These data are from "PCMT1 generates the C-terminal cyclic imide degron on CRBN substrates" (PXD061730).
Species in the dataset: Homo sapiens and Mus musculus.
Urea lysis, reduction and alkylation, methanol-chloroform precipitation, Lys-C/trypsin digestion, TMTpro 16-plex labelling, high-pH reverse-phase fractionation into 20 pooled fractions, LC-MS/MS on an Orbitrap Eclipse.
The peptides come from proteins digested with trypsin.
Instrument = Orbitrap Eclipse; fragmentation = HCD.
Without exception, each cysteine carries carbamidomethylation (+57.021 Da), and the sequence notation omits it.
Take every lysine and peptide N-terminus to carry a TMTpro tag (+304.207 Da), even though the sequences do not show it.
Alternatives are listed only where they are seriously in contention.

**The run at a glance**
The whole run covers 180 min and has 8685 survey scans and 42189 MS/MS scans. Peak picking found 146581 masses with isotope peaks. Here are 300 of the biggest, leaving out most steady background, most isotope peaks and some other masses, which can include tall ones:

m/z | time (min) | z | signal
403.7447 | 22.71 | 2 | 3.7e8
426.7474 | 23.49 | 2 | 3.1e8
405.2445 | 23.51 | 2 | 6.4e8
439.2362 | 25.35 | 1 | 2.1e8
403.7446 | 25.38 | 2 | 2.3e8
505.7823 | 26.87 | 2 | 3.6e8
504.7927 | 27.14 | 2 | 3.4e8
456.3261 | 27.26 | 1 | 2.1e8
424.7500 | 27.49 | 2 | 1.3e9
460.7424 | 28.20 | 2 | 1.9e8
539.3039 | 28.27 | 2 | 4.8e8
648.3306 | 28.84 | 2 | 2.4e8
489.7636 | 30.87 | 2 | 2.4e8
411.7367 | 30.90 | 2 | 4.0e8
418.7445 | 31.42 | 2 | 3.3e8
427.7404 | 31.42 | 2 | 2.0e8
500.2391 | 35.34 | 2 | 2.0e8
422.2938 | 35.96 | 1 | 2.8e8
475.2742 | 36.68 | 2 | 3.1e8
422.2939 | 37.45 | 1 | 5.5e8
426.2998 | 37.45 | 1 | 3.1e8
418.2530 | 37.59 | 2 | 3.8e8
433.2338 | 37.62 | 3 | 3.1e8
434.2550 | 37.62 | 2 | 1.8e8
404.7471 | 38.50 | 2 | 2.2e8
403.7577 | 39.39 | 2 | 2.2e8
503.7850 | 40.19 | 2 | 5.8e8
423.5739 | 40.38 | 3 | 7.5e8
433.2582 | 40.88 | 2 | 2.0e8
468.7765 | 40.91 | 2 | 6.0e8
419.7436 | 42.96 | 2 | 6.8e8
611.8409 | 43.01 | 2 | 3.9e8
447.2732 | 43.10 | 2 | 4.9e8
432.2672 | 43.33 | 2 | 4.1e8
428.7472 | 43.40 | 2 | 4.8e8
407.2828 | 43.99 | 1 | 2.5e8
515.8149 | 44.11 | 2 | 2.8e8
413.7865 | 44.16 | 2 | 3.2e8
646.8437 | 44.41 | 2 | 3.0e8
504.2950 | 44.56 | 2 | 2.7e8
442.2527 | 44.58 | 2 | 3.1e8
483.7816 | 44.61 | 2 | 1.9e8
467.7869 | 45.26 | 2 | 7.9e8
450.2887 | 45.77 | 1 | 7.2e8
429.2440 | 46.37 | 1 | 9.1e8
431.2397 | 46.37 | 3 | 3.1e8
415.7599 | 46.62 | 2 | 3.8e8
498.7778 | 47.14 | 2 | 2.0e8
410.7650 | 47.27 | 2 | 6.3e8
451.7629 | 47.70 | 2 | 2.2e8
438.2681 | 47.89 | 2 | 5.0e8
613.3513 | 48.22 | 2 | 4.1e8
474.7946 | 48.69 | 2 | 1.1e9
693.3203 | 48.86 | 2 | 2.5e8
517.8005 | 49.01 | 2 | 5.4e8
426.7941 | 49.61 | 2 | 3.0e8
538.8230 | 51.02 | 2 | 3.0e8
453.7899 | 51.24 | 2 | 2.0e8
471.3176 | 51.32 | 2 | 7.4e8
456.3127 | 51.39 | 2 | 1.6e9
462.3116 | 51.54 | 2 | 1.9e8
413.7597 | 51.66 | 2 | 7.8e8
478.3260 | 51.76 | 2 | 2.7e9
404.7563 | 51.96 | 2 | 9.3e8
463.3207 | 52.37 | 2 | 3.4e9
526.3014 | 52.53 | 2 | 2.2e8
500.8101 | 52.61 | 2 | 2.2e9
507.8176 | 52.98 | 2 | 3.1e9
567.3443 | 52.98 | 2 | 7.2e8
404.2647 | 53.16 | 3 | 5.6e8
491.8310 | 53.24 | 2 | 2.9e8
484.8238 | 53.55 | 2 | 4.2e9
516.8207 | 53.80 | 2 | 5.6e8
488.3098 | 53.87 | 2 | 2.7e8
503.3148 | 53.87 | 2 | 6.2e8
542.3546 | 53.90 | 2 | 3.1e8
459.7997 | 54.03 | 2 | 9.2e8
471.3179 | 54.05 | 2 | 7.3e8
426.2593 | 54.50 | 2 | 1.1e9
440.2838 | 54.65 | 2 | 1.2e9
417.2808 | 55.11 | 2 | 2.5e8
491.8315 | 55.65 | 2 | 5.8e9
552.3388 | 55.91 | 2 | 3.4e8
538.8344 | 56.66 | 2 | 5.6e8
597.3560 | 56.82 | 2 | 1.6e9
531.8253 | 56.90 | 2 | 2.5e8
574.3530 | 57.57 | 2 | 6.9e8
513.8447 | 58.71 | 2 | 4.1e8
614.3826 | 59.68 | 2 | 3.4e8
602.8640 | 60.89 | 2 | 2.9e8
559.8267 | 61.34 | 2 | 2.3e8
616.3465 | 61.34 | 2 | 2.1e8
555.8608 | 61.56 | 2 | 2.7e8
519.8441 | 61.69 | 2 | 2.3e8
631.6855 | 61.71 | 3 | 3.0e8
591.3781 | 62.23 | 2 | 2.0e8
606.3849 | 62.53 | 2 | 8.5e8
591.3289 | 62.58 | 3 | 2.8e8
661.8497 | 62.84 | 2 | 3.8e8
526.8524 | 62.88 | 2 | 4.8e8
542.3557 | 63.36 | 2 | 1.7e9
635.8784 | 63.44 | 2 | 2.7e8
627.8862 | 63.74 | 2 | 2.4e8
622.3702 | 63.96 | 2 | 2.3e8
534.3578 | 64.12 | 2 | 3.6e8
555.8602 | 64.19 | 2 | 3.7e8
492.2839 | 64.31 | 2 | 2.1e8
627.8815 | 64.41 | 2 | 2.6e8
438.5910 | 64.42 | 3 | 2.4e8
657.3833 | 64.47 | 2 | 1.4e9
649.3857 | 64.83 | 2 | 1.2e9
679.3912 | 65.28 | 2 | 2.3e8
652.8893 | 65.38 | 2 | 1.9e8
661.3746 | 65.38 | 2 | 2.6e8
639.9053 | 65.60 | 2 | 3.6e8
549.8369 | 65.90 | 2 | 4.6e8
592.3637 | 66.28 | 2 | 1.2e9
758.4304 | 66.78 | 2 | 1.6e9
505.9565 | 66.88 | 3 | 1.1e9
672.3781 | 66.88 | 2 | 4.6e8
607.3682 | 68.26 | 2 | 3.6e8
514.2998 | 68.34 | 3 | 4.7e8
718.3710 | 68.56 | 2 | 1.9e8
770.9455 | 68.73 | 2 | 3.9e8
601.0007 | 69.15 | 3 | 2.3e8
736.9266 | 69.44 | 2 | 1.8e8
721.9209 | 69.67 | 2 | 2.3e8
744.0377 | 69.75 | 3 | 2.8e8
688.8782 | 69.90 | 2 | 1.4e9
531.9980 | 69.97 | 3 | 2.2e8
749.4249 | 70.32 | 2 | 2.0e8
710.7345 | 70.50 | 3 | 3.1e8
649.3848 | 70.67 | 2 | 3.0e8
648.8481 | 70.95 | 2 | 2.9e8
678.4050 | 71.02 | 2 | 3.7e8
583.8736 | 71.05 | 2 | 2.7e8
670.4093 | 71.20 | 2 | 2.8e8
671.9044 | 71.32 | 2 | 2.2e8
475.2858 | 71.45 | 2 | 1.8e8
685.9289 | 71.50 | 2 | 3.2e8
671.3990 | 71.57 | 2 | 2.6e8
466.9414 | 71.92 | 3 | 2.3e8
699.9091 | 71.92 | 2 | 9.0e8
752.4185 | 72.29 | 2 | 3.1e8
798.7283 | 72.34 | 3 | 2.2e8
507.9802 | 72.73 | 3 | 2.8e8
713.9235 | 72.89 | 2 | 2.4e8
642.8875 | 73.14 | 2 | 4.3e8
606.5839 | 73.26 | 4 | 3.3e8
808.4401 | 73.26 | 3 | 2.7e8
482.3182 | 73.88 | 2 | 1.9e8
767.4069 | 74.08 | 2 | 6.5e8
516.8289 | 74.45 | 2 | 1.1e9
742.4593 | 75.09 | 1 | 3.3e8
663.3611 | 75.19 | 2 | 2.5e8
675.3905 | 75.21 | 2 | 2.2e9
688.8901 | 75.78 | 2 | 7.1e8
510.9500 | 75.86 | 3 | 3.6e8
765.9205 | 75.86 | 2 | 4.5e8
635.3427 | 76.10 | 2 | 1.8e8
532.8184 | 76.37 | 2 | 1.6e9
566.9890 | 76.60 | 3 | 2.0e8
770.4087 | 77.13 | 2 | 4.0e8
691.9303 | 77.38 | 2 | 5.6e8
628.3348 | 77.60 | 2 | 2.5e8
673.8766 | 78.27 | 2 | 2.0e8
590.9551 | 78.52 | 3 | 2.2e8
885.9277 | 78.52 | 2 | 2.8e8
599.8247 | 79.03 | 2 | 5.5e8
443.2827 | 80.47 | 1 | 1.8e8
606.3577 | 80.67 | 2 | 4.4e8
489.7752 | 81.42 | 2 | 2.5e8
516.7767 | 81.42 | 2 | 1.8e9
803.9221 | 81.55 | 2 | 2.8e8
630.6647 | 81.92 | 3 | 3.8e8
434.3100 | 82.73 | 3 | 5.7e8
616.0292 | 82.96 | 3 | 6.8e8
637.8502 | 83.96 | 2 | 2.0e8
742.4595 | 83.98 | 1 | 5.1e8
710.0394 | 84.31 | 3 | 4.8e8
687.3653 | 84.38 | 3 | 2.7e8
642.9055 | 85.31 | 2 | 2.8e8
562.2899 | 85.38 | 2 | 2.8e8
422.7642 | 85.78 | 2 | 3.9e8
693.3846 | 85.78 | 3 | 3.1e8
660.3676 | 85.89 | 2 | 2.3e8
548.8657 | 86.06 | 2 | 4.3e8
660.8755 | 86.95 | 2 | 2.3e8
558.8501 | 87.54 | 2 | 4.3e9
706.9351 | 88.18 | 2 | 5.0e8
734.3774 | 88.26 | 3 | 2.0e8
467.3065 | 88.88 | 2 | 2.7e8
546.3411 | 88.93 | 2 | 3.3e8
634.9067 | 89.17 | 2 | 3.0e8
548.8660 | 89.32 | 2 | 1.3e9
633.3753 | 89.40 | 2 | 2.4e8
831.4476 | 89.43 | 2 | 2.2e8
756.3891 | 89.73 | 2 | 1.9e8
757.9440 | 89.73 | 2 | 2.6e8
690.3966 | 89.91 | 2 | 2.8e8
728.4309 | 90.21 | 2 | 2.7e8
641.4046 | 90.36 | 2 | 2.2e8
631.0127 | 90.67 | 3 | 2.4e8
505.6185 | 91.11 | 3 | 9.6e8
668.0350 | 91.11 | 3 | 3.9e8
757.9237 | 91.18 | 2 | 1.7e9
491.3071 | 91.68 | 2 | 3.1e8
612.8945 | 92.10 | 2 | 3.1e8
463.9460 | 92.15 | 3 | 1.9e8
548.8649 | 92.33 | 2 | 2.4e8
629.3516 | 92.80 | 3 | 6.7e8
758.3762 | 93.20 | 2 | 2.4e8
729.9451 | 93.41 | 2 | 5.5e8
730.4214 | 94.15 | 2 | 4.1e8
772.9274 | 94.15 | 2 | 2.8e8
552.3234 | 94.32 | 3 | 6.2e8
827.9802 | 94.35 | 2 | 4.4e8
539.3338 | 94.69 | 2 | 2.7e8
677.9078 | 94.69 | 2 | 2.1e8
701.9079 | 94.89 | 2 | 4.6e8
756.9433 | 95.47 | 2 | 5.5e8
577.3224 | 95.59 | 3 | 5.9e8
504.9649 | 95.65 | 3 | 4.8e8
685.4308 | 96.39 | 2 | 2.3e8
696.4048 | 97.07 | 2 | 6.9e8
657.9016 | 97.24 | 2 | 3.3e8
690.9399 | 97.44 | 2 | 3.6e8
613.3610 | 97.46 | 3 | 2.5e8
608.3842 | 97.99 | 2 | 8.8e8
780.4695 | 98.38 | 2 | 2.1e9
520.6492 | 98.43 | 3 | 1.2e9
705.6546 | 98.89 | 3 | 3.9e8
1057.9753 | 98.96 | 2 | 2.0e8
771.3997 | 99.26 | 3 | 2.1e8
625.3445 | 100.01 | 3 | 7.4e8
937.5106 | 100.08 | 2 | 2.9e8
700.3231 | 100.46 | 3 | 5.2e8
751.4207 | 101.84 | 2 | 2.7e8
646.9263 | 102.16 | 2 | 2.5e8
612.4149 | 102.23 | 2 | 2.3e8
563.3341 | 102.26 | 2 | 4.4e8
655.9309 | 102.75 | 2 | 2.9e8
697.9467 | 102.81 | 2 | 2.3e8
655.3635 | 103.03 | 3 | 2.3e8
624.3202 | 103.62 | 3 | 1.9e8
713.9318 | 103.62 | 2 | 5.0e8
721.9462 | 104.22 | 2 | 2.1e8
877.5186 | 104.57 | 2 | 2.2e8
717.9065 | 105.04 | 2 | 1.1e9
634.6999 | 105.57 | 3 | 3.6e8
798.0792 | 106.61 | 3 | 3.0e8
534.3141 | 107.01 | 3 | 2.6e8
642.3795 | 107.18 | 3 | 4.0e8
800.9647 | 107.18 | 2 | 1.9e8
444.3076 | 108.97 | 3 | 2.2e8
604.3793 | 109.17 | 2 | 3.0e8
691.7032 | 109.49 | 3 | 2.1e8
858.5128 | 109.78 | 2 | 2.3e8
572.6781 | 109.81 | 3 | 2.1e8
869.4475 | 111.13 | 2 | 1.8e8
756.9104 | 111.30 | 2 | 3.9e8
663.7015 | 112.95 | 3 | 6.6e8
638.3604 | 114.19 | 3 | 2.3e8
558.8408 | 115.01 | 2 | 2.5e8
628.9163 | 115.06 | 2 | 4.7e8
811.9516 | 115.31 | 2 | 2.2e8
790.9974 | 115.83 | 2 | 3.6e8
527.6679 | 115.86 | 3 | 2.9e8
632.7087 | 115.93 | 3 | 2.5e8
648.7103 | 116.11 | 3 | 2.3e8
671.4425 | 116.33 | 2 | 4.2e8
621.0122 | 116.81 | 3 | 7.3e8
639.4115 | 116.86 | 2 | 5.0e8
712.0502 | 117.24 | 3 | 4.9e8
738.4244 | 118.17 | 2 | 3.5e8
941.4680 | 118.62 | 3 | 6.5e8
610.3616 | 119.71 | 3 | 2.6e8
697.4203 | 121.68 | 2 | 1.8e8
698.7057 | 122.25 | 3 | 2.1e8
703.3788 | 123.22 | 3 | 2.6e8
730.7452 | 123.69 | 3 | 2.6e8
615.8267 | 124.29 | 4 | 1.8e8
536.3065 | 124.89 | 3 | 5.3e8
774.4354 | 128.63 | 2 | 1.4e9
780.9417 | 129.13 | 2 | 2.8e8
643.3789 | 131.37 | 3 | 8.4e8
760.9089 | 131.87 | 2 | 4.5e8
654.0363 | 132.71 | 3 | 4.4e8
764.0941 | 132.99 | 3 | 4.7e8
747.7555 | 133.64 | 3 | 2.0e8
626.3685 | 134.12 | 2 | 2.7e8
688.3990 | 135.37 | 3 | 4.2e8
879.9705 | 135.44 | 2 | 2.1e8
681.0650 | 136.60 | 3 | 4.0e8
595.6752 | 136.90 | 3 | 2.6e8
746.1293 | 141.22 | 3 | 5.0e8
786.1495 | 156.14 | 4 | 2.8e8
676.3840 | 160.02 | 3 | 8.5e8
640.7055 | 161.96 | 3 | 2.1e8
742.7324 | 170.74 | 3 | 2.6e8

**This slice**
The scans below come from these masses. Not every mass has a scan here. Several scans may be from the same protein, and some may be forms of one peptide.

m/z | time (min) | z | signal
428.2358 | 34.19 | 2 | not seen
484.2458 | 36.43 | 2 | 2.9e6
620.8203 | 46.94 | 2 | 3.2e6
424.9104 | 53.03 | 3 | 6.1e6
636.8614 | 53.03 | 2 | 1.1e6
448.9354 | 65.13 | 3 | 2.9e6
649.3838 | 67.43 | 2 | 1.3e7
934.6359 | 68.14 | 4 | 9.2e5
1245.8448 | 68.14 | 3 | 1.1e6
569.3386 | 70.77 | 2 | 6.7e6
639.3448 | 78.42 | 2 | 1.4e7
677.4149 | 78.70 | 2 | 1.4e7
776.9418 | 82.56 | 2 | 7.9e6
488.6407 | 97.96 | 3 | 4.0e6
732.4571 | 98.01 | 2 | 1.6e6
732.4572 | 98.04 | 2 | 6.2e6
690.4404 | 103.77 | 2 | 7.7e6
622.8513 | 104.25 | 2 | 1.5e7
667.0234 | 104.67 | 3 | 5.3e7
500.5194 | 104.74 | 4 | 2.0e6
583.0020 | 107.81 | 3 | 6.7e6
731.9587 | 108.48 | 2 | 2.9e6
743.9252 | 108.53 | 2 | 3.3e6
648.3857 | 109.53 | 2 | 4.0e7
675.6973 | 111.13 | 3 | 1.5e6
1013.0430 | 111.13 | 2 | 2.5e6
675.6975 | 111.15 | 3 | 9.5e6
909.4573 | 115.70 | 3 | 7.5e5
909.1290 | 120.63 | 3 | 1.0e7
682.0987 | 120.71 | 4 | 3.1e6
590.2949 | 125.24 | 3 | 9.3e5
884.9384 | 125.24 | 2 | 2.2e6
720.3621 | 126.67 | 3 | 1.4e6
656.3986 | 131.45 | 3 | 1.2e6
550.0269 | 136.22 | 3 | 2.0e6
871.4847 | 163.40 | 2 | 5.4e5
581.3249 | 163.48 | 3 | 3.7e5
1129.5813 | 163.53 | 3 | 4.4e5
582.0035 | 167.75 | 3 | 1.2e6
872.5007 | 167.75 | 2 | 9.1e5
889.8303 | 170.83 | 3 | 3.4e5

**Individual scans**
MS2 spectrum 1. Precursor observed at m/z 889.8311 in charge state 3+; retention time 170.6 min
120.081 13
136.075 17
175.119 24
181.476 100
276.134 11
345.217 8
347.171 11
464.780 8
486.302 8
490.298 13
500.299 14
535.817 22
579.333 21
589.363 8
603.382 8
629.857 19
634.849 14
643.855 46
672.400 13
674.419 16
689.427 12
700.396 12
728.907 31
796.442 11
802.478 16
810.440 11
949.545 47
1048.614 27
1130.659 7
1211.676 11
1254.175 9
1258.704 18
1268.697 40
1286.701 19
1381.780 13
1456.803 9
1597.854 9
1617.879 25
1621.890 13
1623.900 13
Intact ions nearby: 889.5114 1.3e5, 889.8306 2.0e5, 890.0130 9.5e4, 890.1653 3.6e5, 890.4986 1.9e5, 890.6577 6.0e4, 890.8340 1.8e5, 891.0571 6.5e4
First choice: LRDPAAAASELGYVFQAITLTR (prob. 0.99)
Annotation:
y8: 949.545
b10^2: 643.855
y11: 1268.697
b12^2: 728.907
y9: 1048.614
y1: 175.119
b8^2: 535.817
b9^2: 579.333
b10: 1286.701
a10: 1258.704
immonium Y: 136.075
y7: 802.478
y6: 674.419
y11^2: 634.849
b7^2: 500.299
b3-17: 672.400
immonium F: 120.081
y12: 1381.780
y4: 490.298
b3: 689.427
b11^2: 700.396
b13^2: 810.440
internal FQ: 276.134
internal FQA: 347.171
y10: 1211.676
y14: 1597.854
b12: 1456.803
y5: 603.382
b3^2: 345.217
b6^2: 464.780

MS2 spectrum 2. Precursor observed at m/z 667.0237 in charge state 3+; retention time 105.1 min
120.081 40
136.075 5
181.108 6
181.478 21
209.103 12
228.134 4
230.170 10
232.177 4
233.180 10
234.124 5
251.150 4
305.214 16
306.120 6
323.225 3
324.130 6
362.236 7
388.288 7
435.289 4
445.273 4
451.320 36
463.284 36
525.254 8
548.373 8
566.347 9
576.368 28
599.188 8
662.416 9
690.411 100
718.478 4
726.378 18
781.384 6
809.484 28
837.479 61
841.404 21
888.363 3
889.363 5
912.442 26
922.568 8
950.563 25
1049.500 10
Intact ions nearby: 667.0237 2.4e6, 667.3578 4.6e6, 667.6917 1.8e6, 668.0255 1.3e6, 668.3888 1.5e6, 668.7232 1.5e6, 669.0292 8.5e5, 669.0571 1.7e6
First choice: GTINFLHADCDK (prob. 0.99)
Annotation:
b4: 690.411
b5: 837.479
immonium F: 120.081
y1: 451.320
b2: 463.284
a5: 809.484
b3: 576.368
y5: 912.442
b6: 950.563
y4: 841.404
y3: 726.378
tag ion: 305.214
internal HA: 209.103
y6: 1049.500
y2: 566.347
a4: 662.416
a3: 548.373
y6^2: 525.254
a6: 922.568
b1: 362.236
internal HAD: 324.130
internal HA-28: 181.108
b2-18: 445.273
a2: 435.289
internal LH: 251.150
internal IN: 228.134

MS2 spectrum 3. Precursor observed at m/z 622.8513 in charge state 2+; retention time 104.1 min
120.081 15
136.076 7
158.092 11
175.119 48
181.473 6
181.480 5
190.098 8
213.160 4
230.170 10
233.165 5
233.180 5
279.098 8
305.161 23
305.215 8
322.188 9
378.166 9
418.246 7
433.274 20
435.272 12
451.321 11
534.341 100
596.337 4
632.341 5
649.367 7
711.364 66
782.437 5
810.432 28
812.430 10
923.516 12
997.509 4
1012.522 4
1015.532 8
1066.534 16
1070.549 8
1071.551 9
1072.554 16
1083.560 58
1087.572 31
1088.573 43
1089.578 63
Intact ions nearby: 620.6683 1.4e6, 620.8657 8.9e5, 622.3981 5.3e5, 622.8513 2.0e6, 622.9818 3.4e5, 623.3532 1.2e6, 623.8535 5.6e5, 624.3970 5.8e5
First choice: QYDVLFR (prob. 0.99)
Annotation:
y4: 534.341
b3: 711.364
y1: 175.119
b4: 810.432
y2-17: 305.161
b1: 433.274
immonium F: 120.081
y3: 435.272
b5: 923.516
y1-17: 158.092
y6: 812.430
internal YDV: 378.166
y2: 322.188
tag ion: 305.215
internal YD: 279.098
y3-17: 418.246
y5: 649.367
immonium Y: 136.076
y5-17: 632.341
a4: 782.437
internal VL: 213.160
b2: 596.337

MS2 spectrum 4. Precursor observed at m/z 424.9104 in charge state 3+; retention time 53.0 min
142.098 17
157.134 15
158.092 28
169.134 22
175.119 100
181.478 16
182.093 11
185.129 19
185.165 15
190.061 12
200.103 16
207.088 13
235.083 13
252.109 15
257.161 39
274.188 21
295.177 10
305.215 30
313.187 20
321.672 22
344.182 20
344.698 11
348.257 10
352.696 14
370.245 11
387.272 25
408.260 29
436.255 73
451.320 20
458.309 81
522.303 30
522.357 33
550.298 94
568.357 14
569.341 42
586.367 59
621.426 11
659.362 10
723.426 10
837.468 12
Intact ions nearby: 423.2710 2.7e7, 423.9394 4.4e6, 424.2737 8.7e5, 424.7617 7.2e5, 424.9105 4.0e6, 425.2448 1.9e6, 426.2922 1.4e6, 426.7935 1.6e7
First choice: MNHQALVR (prob. 0.99)
Annotation:
y1: 175.119
b2: 550.298
y4: 458.309
b1: 436.255
y5: 586.367
y5-17: 569.341
y2-17: 257.161
tag ion: 305.215
a2: 522.303
a1: 408.260
y1-17: 158.092
y3: 387.272
y2: 274.188
internal QAL: 313.187
b3^2: 344.182
internal AL: 185.129
internal QA: 200.103
internal AL-28: 157.134
internal NH: 252.109
y7: 837.468
y3-17: 370.245
a3: 659.362
y6: 723.426

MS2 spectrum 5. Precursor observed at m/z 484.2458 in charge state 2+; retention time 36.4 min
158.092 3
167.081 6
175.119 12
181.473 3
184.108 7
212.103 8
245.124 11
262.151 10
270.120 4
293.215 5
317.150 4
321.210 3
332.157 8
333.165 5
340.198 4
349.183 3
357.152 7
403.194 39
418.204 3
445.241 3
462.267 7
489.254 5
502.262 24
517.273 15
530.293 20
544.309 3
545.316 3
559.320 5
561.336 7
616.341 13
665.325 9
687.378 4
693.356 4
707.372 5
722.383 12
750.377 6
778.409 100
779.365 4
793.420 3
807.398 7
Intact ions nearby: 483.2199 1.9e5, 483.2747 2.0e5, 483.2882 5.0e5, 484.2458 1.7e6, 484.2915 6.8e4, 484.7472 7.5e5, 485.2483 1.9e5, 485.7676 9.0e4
First choice: no confident match

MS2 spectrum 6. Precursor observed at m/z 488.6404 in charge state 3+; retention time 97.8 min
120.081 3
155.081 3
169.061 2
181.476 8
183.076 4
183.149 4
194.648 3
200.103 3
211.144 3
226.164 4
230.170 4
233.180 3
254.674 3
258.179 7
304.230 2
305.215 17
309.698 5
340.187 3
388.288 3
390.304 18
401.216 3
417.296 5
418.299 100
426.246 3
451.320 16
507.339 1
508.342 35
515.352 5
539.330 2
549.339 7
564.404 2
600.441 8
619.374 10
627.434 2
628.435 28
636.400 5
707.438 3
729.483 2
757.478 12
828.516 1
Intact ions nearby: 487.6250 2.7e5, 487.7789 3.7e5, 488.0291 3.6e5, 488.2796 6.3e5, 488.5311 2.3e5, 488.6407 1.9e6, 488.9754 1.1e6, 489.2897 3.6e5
First choice: LPLEAQGK (prob. 0.99)
Annotation:
b1: 418.299
y2: 508.342
b3: 628.435
a1: 390.304
tag ion: 305.215
y1: 451.320
b4: 757.478
y3-17: 619.374
a3: 600.441
b2: 515.352
y3: 636.400
internal PL-28: 183.149
y1^2: 226.164
internal AQ: 200.103
internal PLE: 340.187
internal PL: 211.144
y2^2: 254.674
y4: 707.438
a4: 729.483
b5: 828.516

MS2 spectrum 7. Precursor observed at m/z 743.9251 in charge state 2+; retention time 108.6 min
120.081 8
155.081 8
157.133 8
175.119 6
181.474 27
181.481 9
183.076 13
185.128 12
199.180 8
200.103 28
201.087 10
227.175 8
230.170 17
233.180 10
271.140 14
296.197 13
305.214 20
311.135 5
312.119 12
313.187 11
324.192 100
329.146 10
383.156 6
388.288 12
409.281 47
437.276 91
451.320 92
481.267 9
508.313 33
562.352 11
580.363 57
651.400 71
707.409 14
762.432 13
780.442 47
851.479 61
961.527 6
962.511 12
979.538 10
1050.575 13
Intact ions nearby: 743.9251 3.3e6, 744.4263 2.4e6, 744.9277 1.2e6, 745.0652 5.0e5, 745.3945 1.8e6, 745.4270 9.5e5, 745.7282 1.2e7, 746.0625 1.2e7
First choice: M[+15.9949]IAAEAEK (prob. 0.99)
Annotation:
y1: 451.320
y3: 651.400
y5: 851.479
y2: 580.363
y4: 780.442
tag ion: 305.214
b4: 707.409
y4-18: 762.432
y2-18: 562.352

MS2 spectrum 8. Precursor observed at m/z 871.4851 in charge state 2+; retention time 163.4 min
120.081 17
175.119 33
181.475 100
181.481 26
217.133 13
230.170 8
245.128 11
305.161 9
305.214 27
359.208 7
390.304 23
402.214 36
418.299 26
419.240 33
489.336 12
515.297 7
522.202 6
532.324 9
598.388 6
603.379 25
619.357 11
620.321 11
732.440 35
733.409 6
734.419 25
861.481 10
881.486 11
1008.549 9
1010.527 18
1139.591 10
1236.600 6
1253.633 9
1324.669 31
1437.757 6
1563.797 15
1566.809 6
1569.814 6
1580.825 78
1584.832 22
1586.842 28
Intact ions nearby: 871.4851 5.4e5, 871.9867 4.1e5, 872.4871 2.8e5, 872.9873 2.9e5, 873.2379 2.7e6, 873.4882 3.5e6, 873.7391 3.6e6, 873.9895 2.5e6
First choice: IANMFELSLPFR (prob. 0.99)
Annotation:
y3-17: 402.214
y6: 732.440
y1: 175.119
y3: 419.240
y11: 1324.669
tag ion: 305.214
b1: 418.299
b3: 603.379
b4: 734.419
a1: 390.304
b6: 1010.527
immonium F: 120.081
internal PF-28: 217.133
b2: 489.336
internal PF: 245.128
y5: 619.357
b5: 881.486
y9: 1139.591
y7: 861.481
y10: 1253.633
y8: 1008.549
y4: 532.324
y2-17: 305.161
y4-17: 515.297
y10-17: 1236.600
internal NMFE: 522.202

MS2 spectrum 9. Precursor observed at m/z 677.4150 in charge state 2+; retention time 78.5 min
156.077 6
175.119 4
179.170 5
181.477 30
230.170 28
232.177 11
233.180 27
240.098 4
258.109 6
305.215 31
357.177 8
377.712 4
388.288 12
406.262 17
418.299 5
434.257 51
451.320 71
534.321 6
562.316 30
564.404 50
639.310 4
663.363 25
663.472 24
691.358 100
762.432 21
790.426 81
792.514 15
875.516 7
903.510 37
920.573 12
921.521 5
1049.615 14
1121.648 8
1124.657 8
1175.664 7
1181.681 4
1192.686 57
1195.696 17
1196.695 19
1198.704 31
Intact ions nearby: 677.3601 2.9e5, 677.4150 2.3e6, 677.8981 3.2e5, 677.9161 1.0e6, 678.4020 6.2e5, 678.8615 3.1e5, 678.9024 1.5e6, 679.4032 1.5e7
First choice: EAGEVLK (prob. 0.20) or AEGEVLK (prob. 0.15)
These differ by one swap of neighbours.
Annotation, taking the likeliest candidate:
b4: 691.358
b5: 790.426
y1: 451.320
b1: 434.257
y2: 564.404
b6: 903.510
tag ion: 305.215
b3: 562.316
a4: 663.363
y3: 663.472
a5: 762.432
a1: 406.262
y4: 792.514
y6: 920.573
internal AGEV: 357.177
a6: 875.516
internal AGE: 258.109
a3: 534.321
internal AGE-18: 240.098

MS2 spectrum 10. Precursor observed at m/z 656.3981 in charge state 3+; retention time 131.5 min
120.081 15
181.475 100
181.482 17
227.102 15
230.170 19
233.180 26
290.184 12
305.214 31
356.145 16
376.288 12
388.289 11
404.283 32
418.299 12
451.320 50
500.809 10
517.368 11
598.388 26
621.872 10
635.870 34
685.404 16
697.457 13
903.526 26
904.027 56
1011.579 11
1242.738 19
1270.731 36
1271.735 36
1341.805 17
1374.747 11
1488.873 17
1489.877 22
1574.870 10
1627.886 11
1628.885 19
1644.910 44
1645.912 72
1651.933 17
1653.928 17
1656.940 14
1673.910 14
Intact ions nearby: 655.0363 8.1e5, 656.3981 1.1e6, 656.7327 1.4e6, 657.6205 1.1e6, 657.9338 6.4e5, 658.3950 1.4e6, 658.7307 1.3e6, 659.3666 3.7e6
First choice: VLRPEELEVFK (prob. 0.99)
Annotation:
y1: 451.320
b8 isotope: 1271.735
b8: 1270.731
b8^2: 635.870
b1: 404.283
tag ion: 305.214
y2: 598.388
a8: 1242.738
internal PEE: 356.145
b9^2: 685.404
immonium F: 120.081
y3: 697.457
a1: 376.288
b6-17: 1011.579
b2: 517.368

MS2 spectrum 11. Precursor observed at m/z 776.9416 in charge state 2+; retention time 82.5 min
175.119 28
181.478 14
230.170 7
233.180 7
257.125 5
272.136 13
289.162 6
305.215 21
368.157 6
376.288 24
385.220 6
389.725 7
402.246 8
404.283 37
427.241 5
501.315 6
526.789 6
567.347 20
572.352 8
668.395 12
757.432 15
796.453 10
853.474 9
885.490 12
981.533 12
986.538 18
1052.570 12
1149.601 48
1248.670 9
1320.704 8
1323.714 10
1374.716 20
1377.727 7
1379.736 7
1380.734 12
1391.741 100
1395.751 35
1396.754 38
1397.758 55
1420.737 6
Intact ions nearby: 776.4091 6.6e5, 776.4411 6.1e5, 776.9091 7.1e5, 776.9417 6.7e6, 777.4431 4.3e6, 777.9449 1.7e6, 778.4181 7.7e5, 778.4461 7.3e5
First choice: VYTQGQAVLNR (prob. 0.99)
Annotation:
y10: 1149.601
b1: 404.283
y1: 175.119
a1: 376.288
tag ion: 305.215
b2: 567.347
y9: 986.538
y7: 757.432
y2-17: 272.136
b7: 1052.570
b6: 981.533
y8: 885.490
b3: 668.395
b4: 796.453
b5: 853.474
y3: 402.246
y5: 572.352
y2: 289.162
y4: 501.315
y3-17: 385.220
internal GQA: 257.125

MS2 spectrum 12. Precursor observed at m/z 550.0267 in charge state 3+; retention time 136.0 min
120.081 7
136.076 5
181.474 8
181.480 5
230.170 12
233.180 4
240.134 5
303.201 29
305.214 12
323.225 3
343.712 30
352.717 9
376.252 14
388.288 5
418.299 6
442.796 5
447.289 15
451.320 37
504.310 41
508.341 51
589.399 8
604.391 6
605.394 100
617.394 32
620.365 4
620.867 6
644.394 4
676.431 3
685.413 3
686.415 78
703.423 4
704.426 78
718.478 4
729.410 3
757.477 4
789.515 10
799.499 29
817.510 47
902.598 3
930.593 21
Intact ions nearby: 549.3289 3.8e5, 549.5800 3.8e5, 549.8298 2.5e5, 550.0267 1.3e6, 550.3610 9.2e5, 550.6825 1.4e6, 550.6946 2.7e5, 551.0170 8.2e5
First choice: AAGISLLIPGK (prob. 0.99)
Annotation:
y3: 605.394
b5: 704.426
b5-18: 686.415
y2: 508.341
b6: 817.510
b3: 504.310
y1: 451.320
b4: 617.394
b6-18: 799.499
y3^2: 303.201
b7: 930.593
b2: 447.289
b1: 376.252
tag ion: 305.214
a6: 789.515
a4: 589.399
y4: 718.478
a7: 902.598
a5: 676.431

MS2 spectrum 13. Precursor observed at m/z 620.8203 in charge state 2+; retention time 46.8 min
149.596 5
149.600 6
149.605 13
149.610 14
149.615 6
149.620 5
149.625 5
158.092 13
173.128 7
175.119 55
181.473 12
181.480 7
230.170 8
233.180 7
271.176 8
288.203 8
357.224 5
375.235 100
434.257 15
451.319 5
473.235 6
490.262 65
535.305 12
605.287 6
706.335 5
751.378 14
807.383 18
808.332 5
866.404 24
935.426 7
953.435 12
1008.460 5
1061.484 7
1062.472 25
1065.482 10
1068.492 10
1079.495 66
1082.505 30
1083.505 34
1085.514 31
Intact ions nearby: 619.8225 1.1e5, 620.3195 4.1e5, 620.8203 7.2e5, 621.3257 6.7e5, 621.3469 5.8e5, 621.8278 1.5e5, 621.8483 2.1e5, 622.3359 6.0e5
First choice: ETTDDSLR (prob. 0.99)
Annotation:
y3: 375.235
y4: 490.262
y1: 175.119
b5: 866.404
y7: 807.383
b1: 434.257
b4: 751.378
y1-17: 158.092
b2: 535.305
b6: 953.435
y2-17: 271.176
y2: 288.203
b6-18: 935.426
y4-17: 473.235
y5: 605.287
y6: 706.335
y3-18: 357.224

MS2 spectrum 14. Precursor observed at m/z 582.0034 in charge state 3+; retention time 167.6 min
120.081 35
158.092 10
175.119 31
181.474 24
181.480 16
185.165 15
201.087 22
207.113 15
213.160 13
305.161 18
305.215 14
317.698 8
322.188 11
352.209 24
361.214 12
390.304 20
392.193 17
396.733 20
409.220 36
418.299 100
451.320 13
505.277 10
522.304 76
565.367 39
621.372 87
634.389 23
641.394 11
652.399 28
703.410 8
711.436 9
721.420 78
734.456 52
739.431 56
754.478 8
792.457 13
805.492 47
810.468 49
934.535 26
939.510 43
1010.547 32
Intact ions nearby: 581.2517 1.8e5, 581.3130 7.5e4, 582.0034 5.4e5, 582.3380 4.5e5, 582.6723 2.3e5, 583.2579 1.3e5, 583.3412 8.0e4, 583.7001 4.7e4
First choice: IFSSAEALVLSFR (prob. 0.99)
Annotation:
b1: 418.299
y5: 621.372
b4-18: 721.420
y4: 522.304
b4: 739.431
y6: 734.456
b5: 810.468
y7: 805.492
b6: 939.510
b2: 565.367
y3: 409.220
immonium F: 120.081
b7: 1010.547
y1: 175.119
b3: 652.399
y8: 934.535
b3-18: 634.389
internal AE: 201.087
a1: 390.304
y2-17: 305.161
y3-17: 392.193
internal LV-28: 185.165
tag ion: 305.215
b5-18: 792.457
internal LV: 213.160
y2: 322.188
y4-17: 505.277
y1-17: 158.092
a4: 711.436

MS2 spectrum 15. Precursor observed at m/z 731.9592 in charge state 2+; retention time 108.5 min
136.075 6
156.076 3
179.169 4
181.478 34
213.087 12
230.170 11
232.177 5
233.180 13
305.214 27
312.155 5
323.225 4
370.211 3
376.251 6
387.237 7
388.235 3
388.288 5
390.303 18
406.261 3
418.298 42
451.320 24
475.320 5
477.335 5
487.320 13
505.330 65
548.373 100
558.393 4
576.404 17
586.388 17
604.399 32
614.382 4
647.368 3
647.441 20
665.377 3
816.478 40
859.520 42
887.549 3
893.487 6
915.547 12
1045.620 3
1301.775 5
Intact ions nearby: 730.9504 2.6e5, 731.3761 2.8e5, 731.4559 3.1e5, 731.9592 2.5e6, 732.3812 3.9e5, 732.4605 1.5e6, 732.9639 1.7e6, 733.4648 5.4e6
First choice: LSVPDVPK (prob. 0.99)
Annotation:
y2: 548.373
b2: 505.330
b1: 418.298
y5: 859.520
b5: 816.478
b3: 604.399
tag ion: 305.214
y1: 451.320
y3: 647.441
a1: 390.303
b3-18: 586.388
a3: 576.404
b2-18: 487.320
internal PD: 213.087
b6: 915.547
internal VPD: 312.155
a2: 477.335
y7: 1045.620
a6: 887.549

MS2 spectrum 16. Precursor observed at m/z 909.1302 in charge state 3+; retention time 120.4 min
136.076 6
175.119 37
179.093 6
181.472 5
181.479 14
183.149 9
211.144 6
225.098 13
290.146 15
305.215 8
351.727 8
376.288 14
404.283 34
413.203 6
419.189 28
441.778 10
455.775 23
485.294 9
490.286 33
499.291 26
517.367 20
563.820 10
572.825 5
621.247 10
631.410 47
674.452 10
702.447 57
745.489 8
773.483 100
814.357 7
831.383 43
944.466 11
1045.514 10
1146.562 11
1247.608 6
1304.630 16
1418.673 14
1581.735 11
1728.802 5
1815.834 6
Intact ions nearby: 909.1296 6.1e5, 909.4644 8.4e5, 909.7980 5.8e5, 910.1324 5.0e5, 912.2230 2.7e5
First choice: VINAAHSFYNGTTTLPISDEDR (prob. 0.99)
Annotation:
b5: 773.483
b4: 702.447
b3: 631.410
y7: 831.383
y1: 175.119
b1: 404.283
b7-18^2: 490.286
y3: 419.189
b7^2: 499.291
b6^2: 455.775
b2: 517.367
y12: 1304.630
y2: 290.146
y13: 1418.673
a1: 376.288
internal HS: 225.098
y8: 944.466
y14: 1581.735
y10: 1146.562
a4: 674.452
y9: 1045.514
y5: 621.247
b8-18^2: 563.820
internal LP-28: 183.149
tag ion: 305.215
a5: 745.489
y7-17: 814.357
internal LP: 211.144
immonium Y: 136.076
y11: 1247.608
y16: 1815.834
internal PISD: 413.203
y15: 1728.802
b8^2: 572.825

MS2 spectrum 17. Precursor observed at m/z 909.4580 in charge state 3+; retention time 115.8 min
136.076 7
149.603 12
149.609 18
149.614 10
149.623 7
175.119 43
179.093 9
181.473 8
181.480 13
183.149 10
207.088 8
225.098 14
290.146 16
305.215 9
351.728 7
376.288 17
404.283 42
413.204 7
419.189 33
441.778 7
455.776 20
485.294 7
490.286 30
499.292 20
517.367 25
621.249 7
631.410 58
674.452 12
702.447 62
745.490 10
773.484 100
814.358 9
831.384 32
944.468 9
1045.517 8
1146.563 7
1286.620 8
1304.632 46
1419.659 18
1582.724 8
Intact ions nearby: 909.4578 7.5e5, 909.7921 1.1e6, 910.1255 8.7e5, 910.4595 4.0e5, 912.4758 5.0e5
Against scan 16, this peptide measures about 0.98 Da heavier. The peaks in common include scan 16's y2, y3, y5, y7, y8, y9, y10 and y12. Moved by the same mass: that scan's y13 to 1419.659, y14 to 1582.724.
First choice: VINAAHSFYN[+0.9840]GTTTLPISDEDR (prob. 0.99)
Annotation:
b5: 773.484
b4: 702.447
b3: 631.410
y12: 1304.632
y1: 175.119
b1: 404.283
y3: 419.189
y7: 831.384
b7-18^2: 490.286
b2: 517.367
b6^2: 455.776
b7^2: 499.292
y13: 1419.659
a1: 376.288
y2: 290.146
internal HS: 225.098
a4: 674.452
a5: 745.490
y8: 944.468
tag ion: 305.215
y7-17: 814.358
y9: 1045.517
y14: 1582.724
internal HS-18: 207.088
y12-18: 1286.620
internal PISD: 413.204
y5: 621.249
immonium Y: 136.076
y10: 1146.563

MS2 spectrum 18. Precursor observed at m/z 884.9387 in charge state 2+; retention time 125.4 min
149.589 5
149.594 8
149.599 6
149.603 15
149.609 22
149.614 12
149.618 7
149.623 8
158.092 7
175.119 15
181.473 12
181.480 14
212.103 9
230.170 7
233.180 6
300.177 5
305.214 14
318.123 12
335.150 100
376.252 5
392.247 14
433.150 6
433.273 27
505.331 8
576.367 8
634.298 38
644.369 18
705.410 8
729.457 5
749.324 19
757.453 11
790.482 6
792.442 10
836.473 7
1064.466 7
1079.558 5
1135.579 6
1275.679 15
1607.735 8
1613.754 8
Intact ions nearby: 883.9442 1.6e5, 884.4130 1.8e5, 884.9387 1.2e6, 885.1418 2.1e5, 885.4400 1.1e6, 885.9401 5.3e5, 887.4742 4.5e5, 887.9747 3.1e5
First choice: SLAESIDDALN[+0.9840]CR (prob. 0.99)
Annotation:
y2: 335.150
y5: 634.298
y6: 749.324
y1: 175.119
b1: 392.247
tag ion: 305.214
y2-17: 318.123
b5: 792.442
b4: 705.410
b3: 576.367
b2: 505.331
y1-17: 158.092
y9: 1064.466
b8: 1135.579
y3-17: 433.150

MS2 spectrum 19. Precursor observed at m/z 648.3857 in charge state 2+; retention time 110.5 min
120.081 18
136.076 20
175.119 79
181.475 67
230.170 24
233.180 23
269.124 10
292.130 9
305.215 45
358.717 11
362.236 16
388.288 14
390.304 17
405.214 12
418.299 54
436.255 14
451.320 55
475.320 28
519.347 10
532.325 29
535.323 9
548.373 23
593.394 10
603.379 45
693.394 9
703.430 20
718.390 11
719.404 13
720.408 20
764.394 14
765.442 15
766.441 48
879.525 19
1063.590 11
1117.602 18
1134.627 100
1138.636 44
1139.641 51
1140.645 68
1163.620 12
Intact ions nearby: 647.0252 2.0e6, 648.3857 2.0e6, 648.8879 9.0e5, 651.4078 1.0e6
First choice: GIQYLIER (prob. 0.99)
Annotation:
y1: 175.119
b4: 766.441
tag ion: 305.215
b3: 603.379
b2: 475.320
immonium Y: 136.076
b5: 879.525
b1: 362.236
internal IQY: 405.214
y5: 693.394

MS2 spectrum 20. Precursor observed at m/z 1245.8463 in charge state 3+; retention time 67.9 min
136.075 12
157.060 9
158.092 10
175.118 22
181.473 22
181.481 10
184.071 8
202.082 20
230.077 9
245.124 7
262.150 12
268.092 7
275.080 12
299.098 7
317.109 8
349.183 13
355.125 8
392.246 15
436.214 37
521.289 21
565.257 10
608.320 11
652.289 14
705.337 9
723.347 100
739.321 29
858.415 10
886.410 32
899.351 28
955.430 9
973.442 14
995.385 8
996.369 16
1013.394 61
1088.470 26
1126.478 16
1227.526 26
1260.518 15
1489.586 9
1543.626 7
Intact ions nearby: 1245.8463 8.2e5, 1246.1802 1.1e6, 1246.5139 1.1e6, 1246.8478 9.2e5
First choice: SESDYSDGDNDSINSTSNSNDTINCSSESSSR (prob. 0.99)
Annotation:
b4: 723.347
y9: 1013.394
y4: 436.214
b5: 886.410
y7: 739.321
y8: 899.351
b7: 1088.470
y11: 1227.526
y1: 175.118
b2: 521.289
internal NS: 202.082
y10: 1126.478
y9-17: 996.369
b1: 392.246
b9: 1260.518
b6: 973.442
y6: 652.289
y3: 349.183
immonium Y: 136.075
y2: 262.150
internal NC: 275.080
b3: 608.320
a5: 858.415
y5: 565.257
y1-17: 158.092
b4-18: 705.337
b11: 1489.586
b6-18: 955.430
internal DN: 230.077
y9-18: 995.385
internal NS-18: 184.071
internal NDS: 317.109
y2-17: 245.124
internal NDS-18: 299.098
y14: 1543.626

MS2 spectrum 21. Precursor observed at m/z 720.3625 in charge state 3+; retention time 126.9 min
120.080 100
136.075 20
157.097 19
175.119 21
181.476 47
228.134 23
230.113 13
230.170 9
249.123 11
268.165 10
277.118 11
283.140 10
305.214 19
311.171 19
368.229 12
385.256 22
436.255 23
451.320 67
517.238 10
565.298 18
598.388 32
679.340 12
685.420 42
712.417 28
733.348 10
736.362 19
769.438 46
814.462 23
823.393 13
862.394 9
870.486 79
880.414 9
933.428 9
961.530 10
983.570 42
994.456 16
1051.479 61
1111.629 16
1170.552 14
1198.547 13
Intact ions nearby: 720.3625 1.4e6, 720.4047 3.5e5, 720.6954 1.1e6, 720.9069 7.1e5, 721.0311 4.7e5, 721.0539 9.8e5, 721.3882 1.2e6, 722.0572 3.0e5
First choice: MENGSGGGGFFESFK (prob. 0.99)
Annotation:
immonium F: 120.080
y1: 451.320
b9: 1051.479
y3: 685.420
y2: 598.388
b1: 436.255
y4: 814.462
b4: 736.362
tag ion: 305.214
b2: 565.298
b8: 994.456
a10: 1170.552
b5: 823.393
b10: 1198.547
b3: 679.340
internal FE: 277.118
internal FE-28: 249.123
y5: 961.530
b6: 880.414

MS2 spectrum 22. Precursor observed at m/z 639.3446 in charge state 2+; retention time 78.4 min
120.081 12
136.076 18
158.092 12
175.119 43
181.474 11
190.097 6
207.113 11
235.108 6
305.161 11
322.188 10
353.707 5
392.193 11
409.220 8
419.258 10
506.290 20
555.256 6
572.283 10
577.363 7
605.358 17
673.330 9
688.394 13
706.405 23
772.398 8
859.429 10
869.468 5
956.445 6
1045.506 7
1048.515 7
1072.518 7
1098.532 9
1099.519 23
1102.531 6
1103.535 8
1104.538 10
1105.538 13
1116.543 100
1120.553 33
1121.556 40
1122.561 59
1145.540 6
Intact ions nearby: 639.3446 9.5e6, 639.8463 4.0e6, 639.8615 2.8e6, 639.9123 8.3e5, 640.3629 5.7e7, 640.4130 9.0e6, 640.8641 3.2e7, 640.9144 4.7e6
First choice: NSVTYSFR (prob. 0.99)
Annotation:
y1: 175.119
b4: 706.405
b2: 506.290
immonium Y: 136.076
b3: 605.358
b4-18: 688.394
y1-17: 158.092
immonium F: 120.081
y2-17: 305.161
y3-17: 392.193
internal SF-28: 207.113
y4: 572.283
y7: 859.429
b1: 419.258
y2: 322.188
y5: 673.330
y3: 409.220
y6: 772.398
a3: 577.363
internal SF: 235.108
y4-17: 555.256
b5: 869.468

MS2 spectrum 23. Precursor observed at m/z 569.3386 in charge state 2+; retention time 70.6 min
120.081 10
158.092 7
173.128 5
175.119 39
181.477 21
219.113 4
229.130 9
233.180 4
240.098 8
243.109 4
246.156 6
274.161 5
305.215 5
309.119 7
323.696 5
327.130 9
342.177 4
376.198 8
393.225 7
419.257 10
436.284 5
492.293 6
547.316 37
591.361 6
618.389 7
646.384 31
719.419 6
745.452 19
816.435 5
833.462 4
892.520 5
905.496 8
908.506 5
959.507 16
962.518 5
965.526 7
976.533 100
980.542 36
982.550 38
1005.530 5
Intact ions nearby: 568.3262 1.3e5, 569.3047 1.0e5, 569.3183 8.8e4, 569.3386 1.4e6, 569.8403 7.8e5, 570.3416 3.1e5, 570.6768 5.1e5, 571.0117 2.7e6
First choice: NQVVFAR (prob. 0.99)
Annotation:
y1: 175.119
b2: 547.316
b3: 646.384
b4: 745.452
immonium F: 120.081
b1: 419.257
y2-17: 229.130
y3-17: 376.198
y1-17: 158.092
y3: 393.225
a3: 618.389
y6: 719.419
y4: 492.293
y2: 246.156
y5: 591.361
b5: 892.520
tag ion: 305.215
internal FA: 219.113

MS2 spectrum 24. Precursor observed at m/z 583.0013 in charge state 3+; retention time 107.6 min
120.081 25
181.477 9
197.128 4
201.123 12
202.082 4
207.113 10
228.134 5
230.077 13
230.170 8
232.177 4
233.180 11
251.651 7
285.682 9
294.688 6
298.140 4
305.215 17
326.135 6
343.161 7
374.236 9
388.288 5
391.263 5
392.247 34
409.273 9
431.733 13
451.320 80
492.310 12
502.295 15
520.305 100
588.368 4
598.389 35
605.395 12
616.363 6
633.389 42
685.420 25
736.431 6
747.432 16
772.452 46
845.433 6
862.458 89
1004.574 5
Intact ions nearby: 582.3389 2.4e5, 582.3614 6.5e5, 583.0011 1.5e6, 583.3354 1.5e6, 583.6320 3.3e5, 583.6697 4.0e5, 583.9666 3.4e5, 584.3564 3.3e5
First choice: SQLNDISSFK (prob. 0.99)
Annotation:
b2: 520.305
b5: 862.458
y1: 451.320
y4: 772.452
b3: 633.389
y2: 598.389
b1: 392.247
y3: 685.420
immonium F: 120.081
tag ion: 305.215
b4: 747.432
b2-18: 502.295
internal ND: 230.077
a3: 605.395
internal IS: 201.123
a2: 492.310
internal LND: 343.161
b5-17: 845.433
b3-17: 616.363
internal LN: 228.134
internal ND-28: 202.082

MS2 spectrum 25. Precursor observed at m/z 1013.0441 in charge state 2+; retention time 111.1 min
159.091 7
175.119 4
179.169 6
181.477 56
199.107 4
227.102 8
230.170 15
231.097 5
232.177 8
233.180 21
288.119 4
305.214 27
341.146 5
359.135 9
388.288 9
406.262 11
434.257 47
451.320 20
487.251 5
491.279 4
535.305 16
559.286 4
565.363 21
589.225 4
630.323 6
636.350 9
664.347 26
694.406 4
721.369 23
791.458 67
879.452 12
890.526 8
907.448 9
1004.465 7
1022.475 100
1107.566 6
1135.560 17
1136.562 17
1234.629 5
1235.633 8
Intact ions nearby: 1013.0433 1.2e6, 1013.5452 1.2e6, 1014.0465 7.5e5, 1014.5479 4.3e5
First choice: ETEGWDIVPENK (prob. 0.99)
Annotation:
b6: 1022.475
y4: 791.458
b1: 434.257
tag ion: 305.214
b3: 664.347
b4: 721.369
y2: 565.363
y1: 451.320
b7 isotope: 1136.562
b7: 1135.560
b2: 535.305
a5: 879.452
a1: 406.262
internal GWD: 359.135
a3: 636.350
b5: 907.448
y5: 890.526
internal PE: 227.102
immonium W: 159.091
b6-18: 1004.465
a7: 1107.566
internal PEN: 341.146
internal TE: 231.097
b8: 1234.629
y3: 694.406
internal PE-28: 199.107
internal TEG: 288.119

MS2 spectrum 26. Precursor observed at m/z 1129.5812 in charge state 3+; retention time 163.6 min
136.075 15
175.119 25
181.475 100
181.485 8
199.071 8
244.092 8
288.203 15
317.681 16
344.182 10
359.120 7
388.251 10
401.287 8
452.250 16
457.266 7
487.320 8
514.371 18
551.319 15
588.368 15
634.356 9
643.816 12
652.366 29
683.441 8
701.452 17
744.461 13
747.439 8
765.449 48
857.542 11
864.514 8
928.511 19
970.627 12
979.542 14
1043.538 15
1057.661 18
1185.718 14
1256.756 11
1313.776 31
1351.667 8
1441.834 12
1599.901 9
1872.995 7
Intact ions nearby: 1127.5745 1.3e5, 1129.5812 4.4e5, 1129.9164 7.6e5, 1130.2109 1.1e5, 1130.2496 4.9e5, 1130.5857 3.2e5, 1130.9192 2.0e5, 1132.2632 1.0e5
First choice: M[+15.9949]VTLYDNEEVGSESAQGAQSLLTELILR (prob. 0.99)
Annotation:
b4: 765.449
y12: 1313.776
b3: 652.366
y1: 175.119
b5: 928.511
y9: 1057.661
y4: 514.371
b4-64: 701.452
b1: 452.250
b6: 1043.538
b2: 551.319
b3-64: 588.368
y2: 288.203
immonium Y: 136.075
y10: 1185.718
b6-64: 979.542
y6: 744.461
y8: 970.627
y13: 1441.834
y7: 857.542
y11: 1256.756
internal LTE: 344.182
b3-18: 634.356
y15: 1599.901
b9-64: 1351.667
b4-18: 747.439
internal NE: 244.092
b2-64: 487.320
y3: 401.287
b5-64: 864.514
internal LLTE: 457.266
y18: 1872.995
internal DNE: 359.120

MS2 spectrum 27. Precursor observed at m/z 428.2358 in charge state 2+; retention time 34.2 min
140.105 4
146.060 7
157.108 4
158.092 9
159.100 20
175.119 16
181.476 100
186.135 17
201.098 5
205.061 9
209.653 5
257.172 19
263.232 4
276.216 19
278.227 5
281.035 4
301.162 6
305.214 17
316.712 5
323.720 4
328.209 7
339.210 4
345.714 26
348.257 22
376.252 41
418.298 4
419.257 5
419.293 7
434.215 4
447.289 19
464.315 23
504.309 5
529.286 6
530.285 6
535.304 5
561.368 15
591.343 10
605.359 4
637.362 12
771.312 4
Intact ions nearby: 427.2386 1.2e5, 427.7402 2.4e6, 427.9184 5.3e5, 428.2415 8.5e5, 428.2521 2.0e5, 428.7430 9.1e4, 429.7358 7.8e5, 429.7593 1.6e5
First choice: unassigned

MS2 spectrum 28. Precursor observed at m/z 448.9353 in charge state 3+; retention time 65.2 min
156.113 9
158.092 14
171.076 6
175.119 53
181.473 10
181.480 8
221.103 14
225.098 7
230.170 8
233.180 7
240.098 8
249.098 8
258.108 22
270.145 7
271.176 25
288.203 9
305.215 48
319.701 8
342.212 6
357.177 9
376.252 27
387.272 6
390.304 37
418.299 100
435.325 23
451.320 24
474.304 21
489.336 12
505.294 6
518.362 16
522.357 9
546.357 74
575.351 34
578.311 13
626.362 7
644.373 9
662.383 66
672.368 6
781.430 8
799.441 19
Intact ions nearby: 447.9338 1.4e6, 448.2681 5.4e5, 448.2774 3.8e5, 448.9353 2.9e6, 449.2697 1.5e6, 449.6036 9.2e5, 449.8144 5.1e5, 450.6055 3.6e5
First choice: LQHSTSVLR (prob. 0.99)
Annotation:
b1: 418.299
b2: 546.357
y6: 662.383
y1: 175.119
tag ion: 305.215
a1: 390.304
y5: 575.351
y2-17: 271.176
y4: 474.304
y7: 799.441
a2: 518.362
y1-17: 158.092
y6-18: 644.373
y2: 288.203
y7-18: 781.430
internal HS: 225.098
y3: 387.272
b3^2: 342.212

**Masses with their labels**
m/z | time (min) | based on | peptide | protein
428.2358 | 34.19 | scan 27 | unknown | -
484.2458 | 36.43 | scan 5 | unknown | -
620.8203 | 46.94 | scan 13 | ETTDDSLR | Hnrnpa3
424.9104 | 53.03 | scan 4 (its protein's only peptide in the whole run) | MNHQALVR | Bpnt2 (rests on one peptide)
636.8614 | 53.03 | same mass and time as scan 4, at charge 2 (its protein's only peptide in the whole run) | MNHQALVR | Bpnt2 (rests on one peptide)
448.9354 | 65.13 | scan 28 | LQHSTSVLR | Iqsec1
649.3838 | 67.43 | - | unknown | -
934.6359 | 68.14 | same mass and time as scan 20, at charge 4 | SESDYSDGDNDSINSTSNSNDTINCSSESSSR | Iqsec1
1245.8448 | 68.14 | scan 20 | SESDYSDGDNDSINSTSNSNDTINCSSESSSR | Iqsec1
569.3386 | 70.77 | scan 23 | NQVVFAR | Erp44
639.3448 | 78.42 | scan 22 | NSVTYSFR | Iqsec1
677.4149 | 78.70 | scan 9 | EAGEVLK (only a guess) | -
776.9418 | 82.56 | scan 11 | VYTQGQAVLNR | Rnpep
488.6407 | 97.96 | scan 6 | LPLEAQGK | Ube3a
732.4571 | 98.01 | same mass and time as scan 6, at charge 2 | LPLEAQGK | Ube3a
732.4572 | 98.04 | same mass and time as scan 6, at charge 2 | LPLEAQGK | Ube3a
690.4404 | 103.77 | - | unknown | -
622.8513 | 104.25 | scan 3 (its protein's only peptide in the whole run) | QYDVLFR | Rab15 (rests on one peptide)
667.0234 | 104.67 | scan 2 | GTINFLHADCDK | Erp44
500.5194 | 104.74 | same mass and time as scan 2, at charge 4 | GTINFLHADCDK | Erp44
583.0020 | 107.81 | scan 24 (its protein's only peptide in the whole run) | SQLNDISSFK | Dcun1d5 (rests on one peptide)
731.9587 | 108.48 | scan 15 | LSVPDVPK | Dock7
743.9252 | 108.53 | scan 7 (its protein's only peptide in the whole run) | M[+15.9949]IAAEAEK | NPHS2 (rests on one peptide)
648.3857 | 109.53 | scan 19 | GIQYLIER | Iqsec1 (or a close relative)
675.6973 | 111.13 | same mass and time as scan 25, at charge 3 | ETEGWDIVPENK | Dnpep
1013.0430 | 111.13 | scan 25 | ETEGWDIVPENK | Dnpep
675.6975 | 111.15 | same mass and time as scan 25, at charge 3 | ETEGWDIVPENK | Dnpep
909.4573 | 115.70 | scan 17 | VINAAHSFYN[+0.9840]GTTTLPISDEDR | Gmps
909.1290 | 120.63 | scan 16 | VINAAHSFYNGTTTLPISDEDR | Gmps
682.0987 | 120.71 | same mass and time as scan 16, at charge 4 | VINAAHSFYNGTTTLPISDEDR | Gmps
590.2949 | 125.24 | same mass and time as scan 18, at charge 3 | SLAESIDDALN[+0.9840]CR | Iqsec1
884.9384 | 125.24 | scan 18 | SLAESIDDALN[+0.9840]CR | Iqsec1
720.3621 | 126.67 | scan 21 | MENGSGGGGFFESFK | Rap1gap
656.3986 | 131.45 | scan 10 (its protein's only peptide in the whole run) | VLRPEELEVFK | Mthfd2 (rests on one peptide)
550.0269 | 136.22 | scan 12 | AAGISLLIPGK | a variant or close relative of Rap1gap
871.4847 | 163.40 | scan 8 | IANMFELSLPFR | Dock7
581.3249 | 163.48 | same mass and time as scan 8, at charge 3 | IANMFELSLPFR | Dock7
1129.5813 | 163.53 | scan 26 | M[+15.9949]VTLYDNEEVGSESAQGAQSLLTELILR | Dnpep
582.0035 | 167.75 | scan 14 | IFSSAEALVLSFR | Ube3a
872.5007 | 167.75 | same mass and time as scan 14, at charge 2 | IFSSAEALVLSFR | Ube3a
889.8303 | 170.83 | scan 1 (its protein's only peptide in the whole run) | LRDPAAAASELGYVFQAITLTR | Urod (rests on one peptide)

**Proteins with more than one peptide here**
- Scans 2 and 23: 2 peptides of Endoplasmic reticulum resident protein 44 (Erp44, Q9D1Q6). These scans cover residues 83-89 and 292-303 of its 406 residues.
- Scans 6 and 14: 2 peptides of Ubiquitin-protein ligase E3A (Ube3a, O08759). These scans cover residues 151-163 and 311-318 of its 870 residues.
- Scans 8 and 15: 2 peptides of Dedicator of cytokinesis protein 7 (Dock7, Q8R1A4). These scans cover residues 251-258 and 1169-1180 of its 2130 residues.
- Scans 12 and 21: 2 peptides of Rap1 GTPase-activating protein 1 (Rap1gap, A2ALS5) or of its close relatives.
- Scans 18, 19, 20, 22 and 28: 5 peptides of IQ motif and SEC7 domain-containing protein 1 (Iqsec1, Q8R0S2). These scans cover residues 83-91, 247-259, 459-490, 540-547 and 794-801 of its 961 residues. 1 of the peptides could also come from a close relative.
- Scans 25 and 26: 2 peptides of Aspartyl aminopeptidase (Dnpep, Q9Z2W0). These scans cover residues 50-61 and 292-319 of its 473 residues.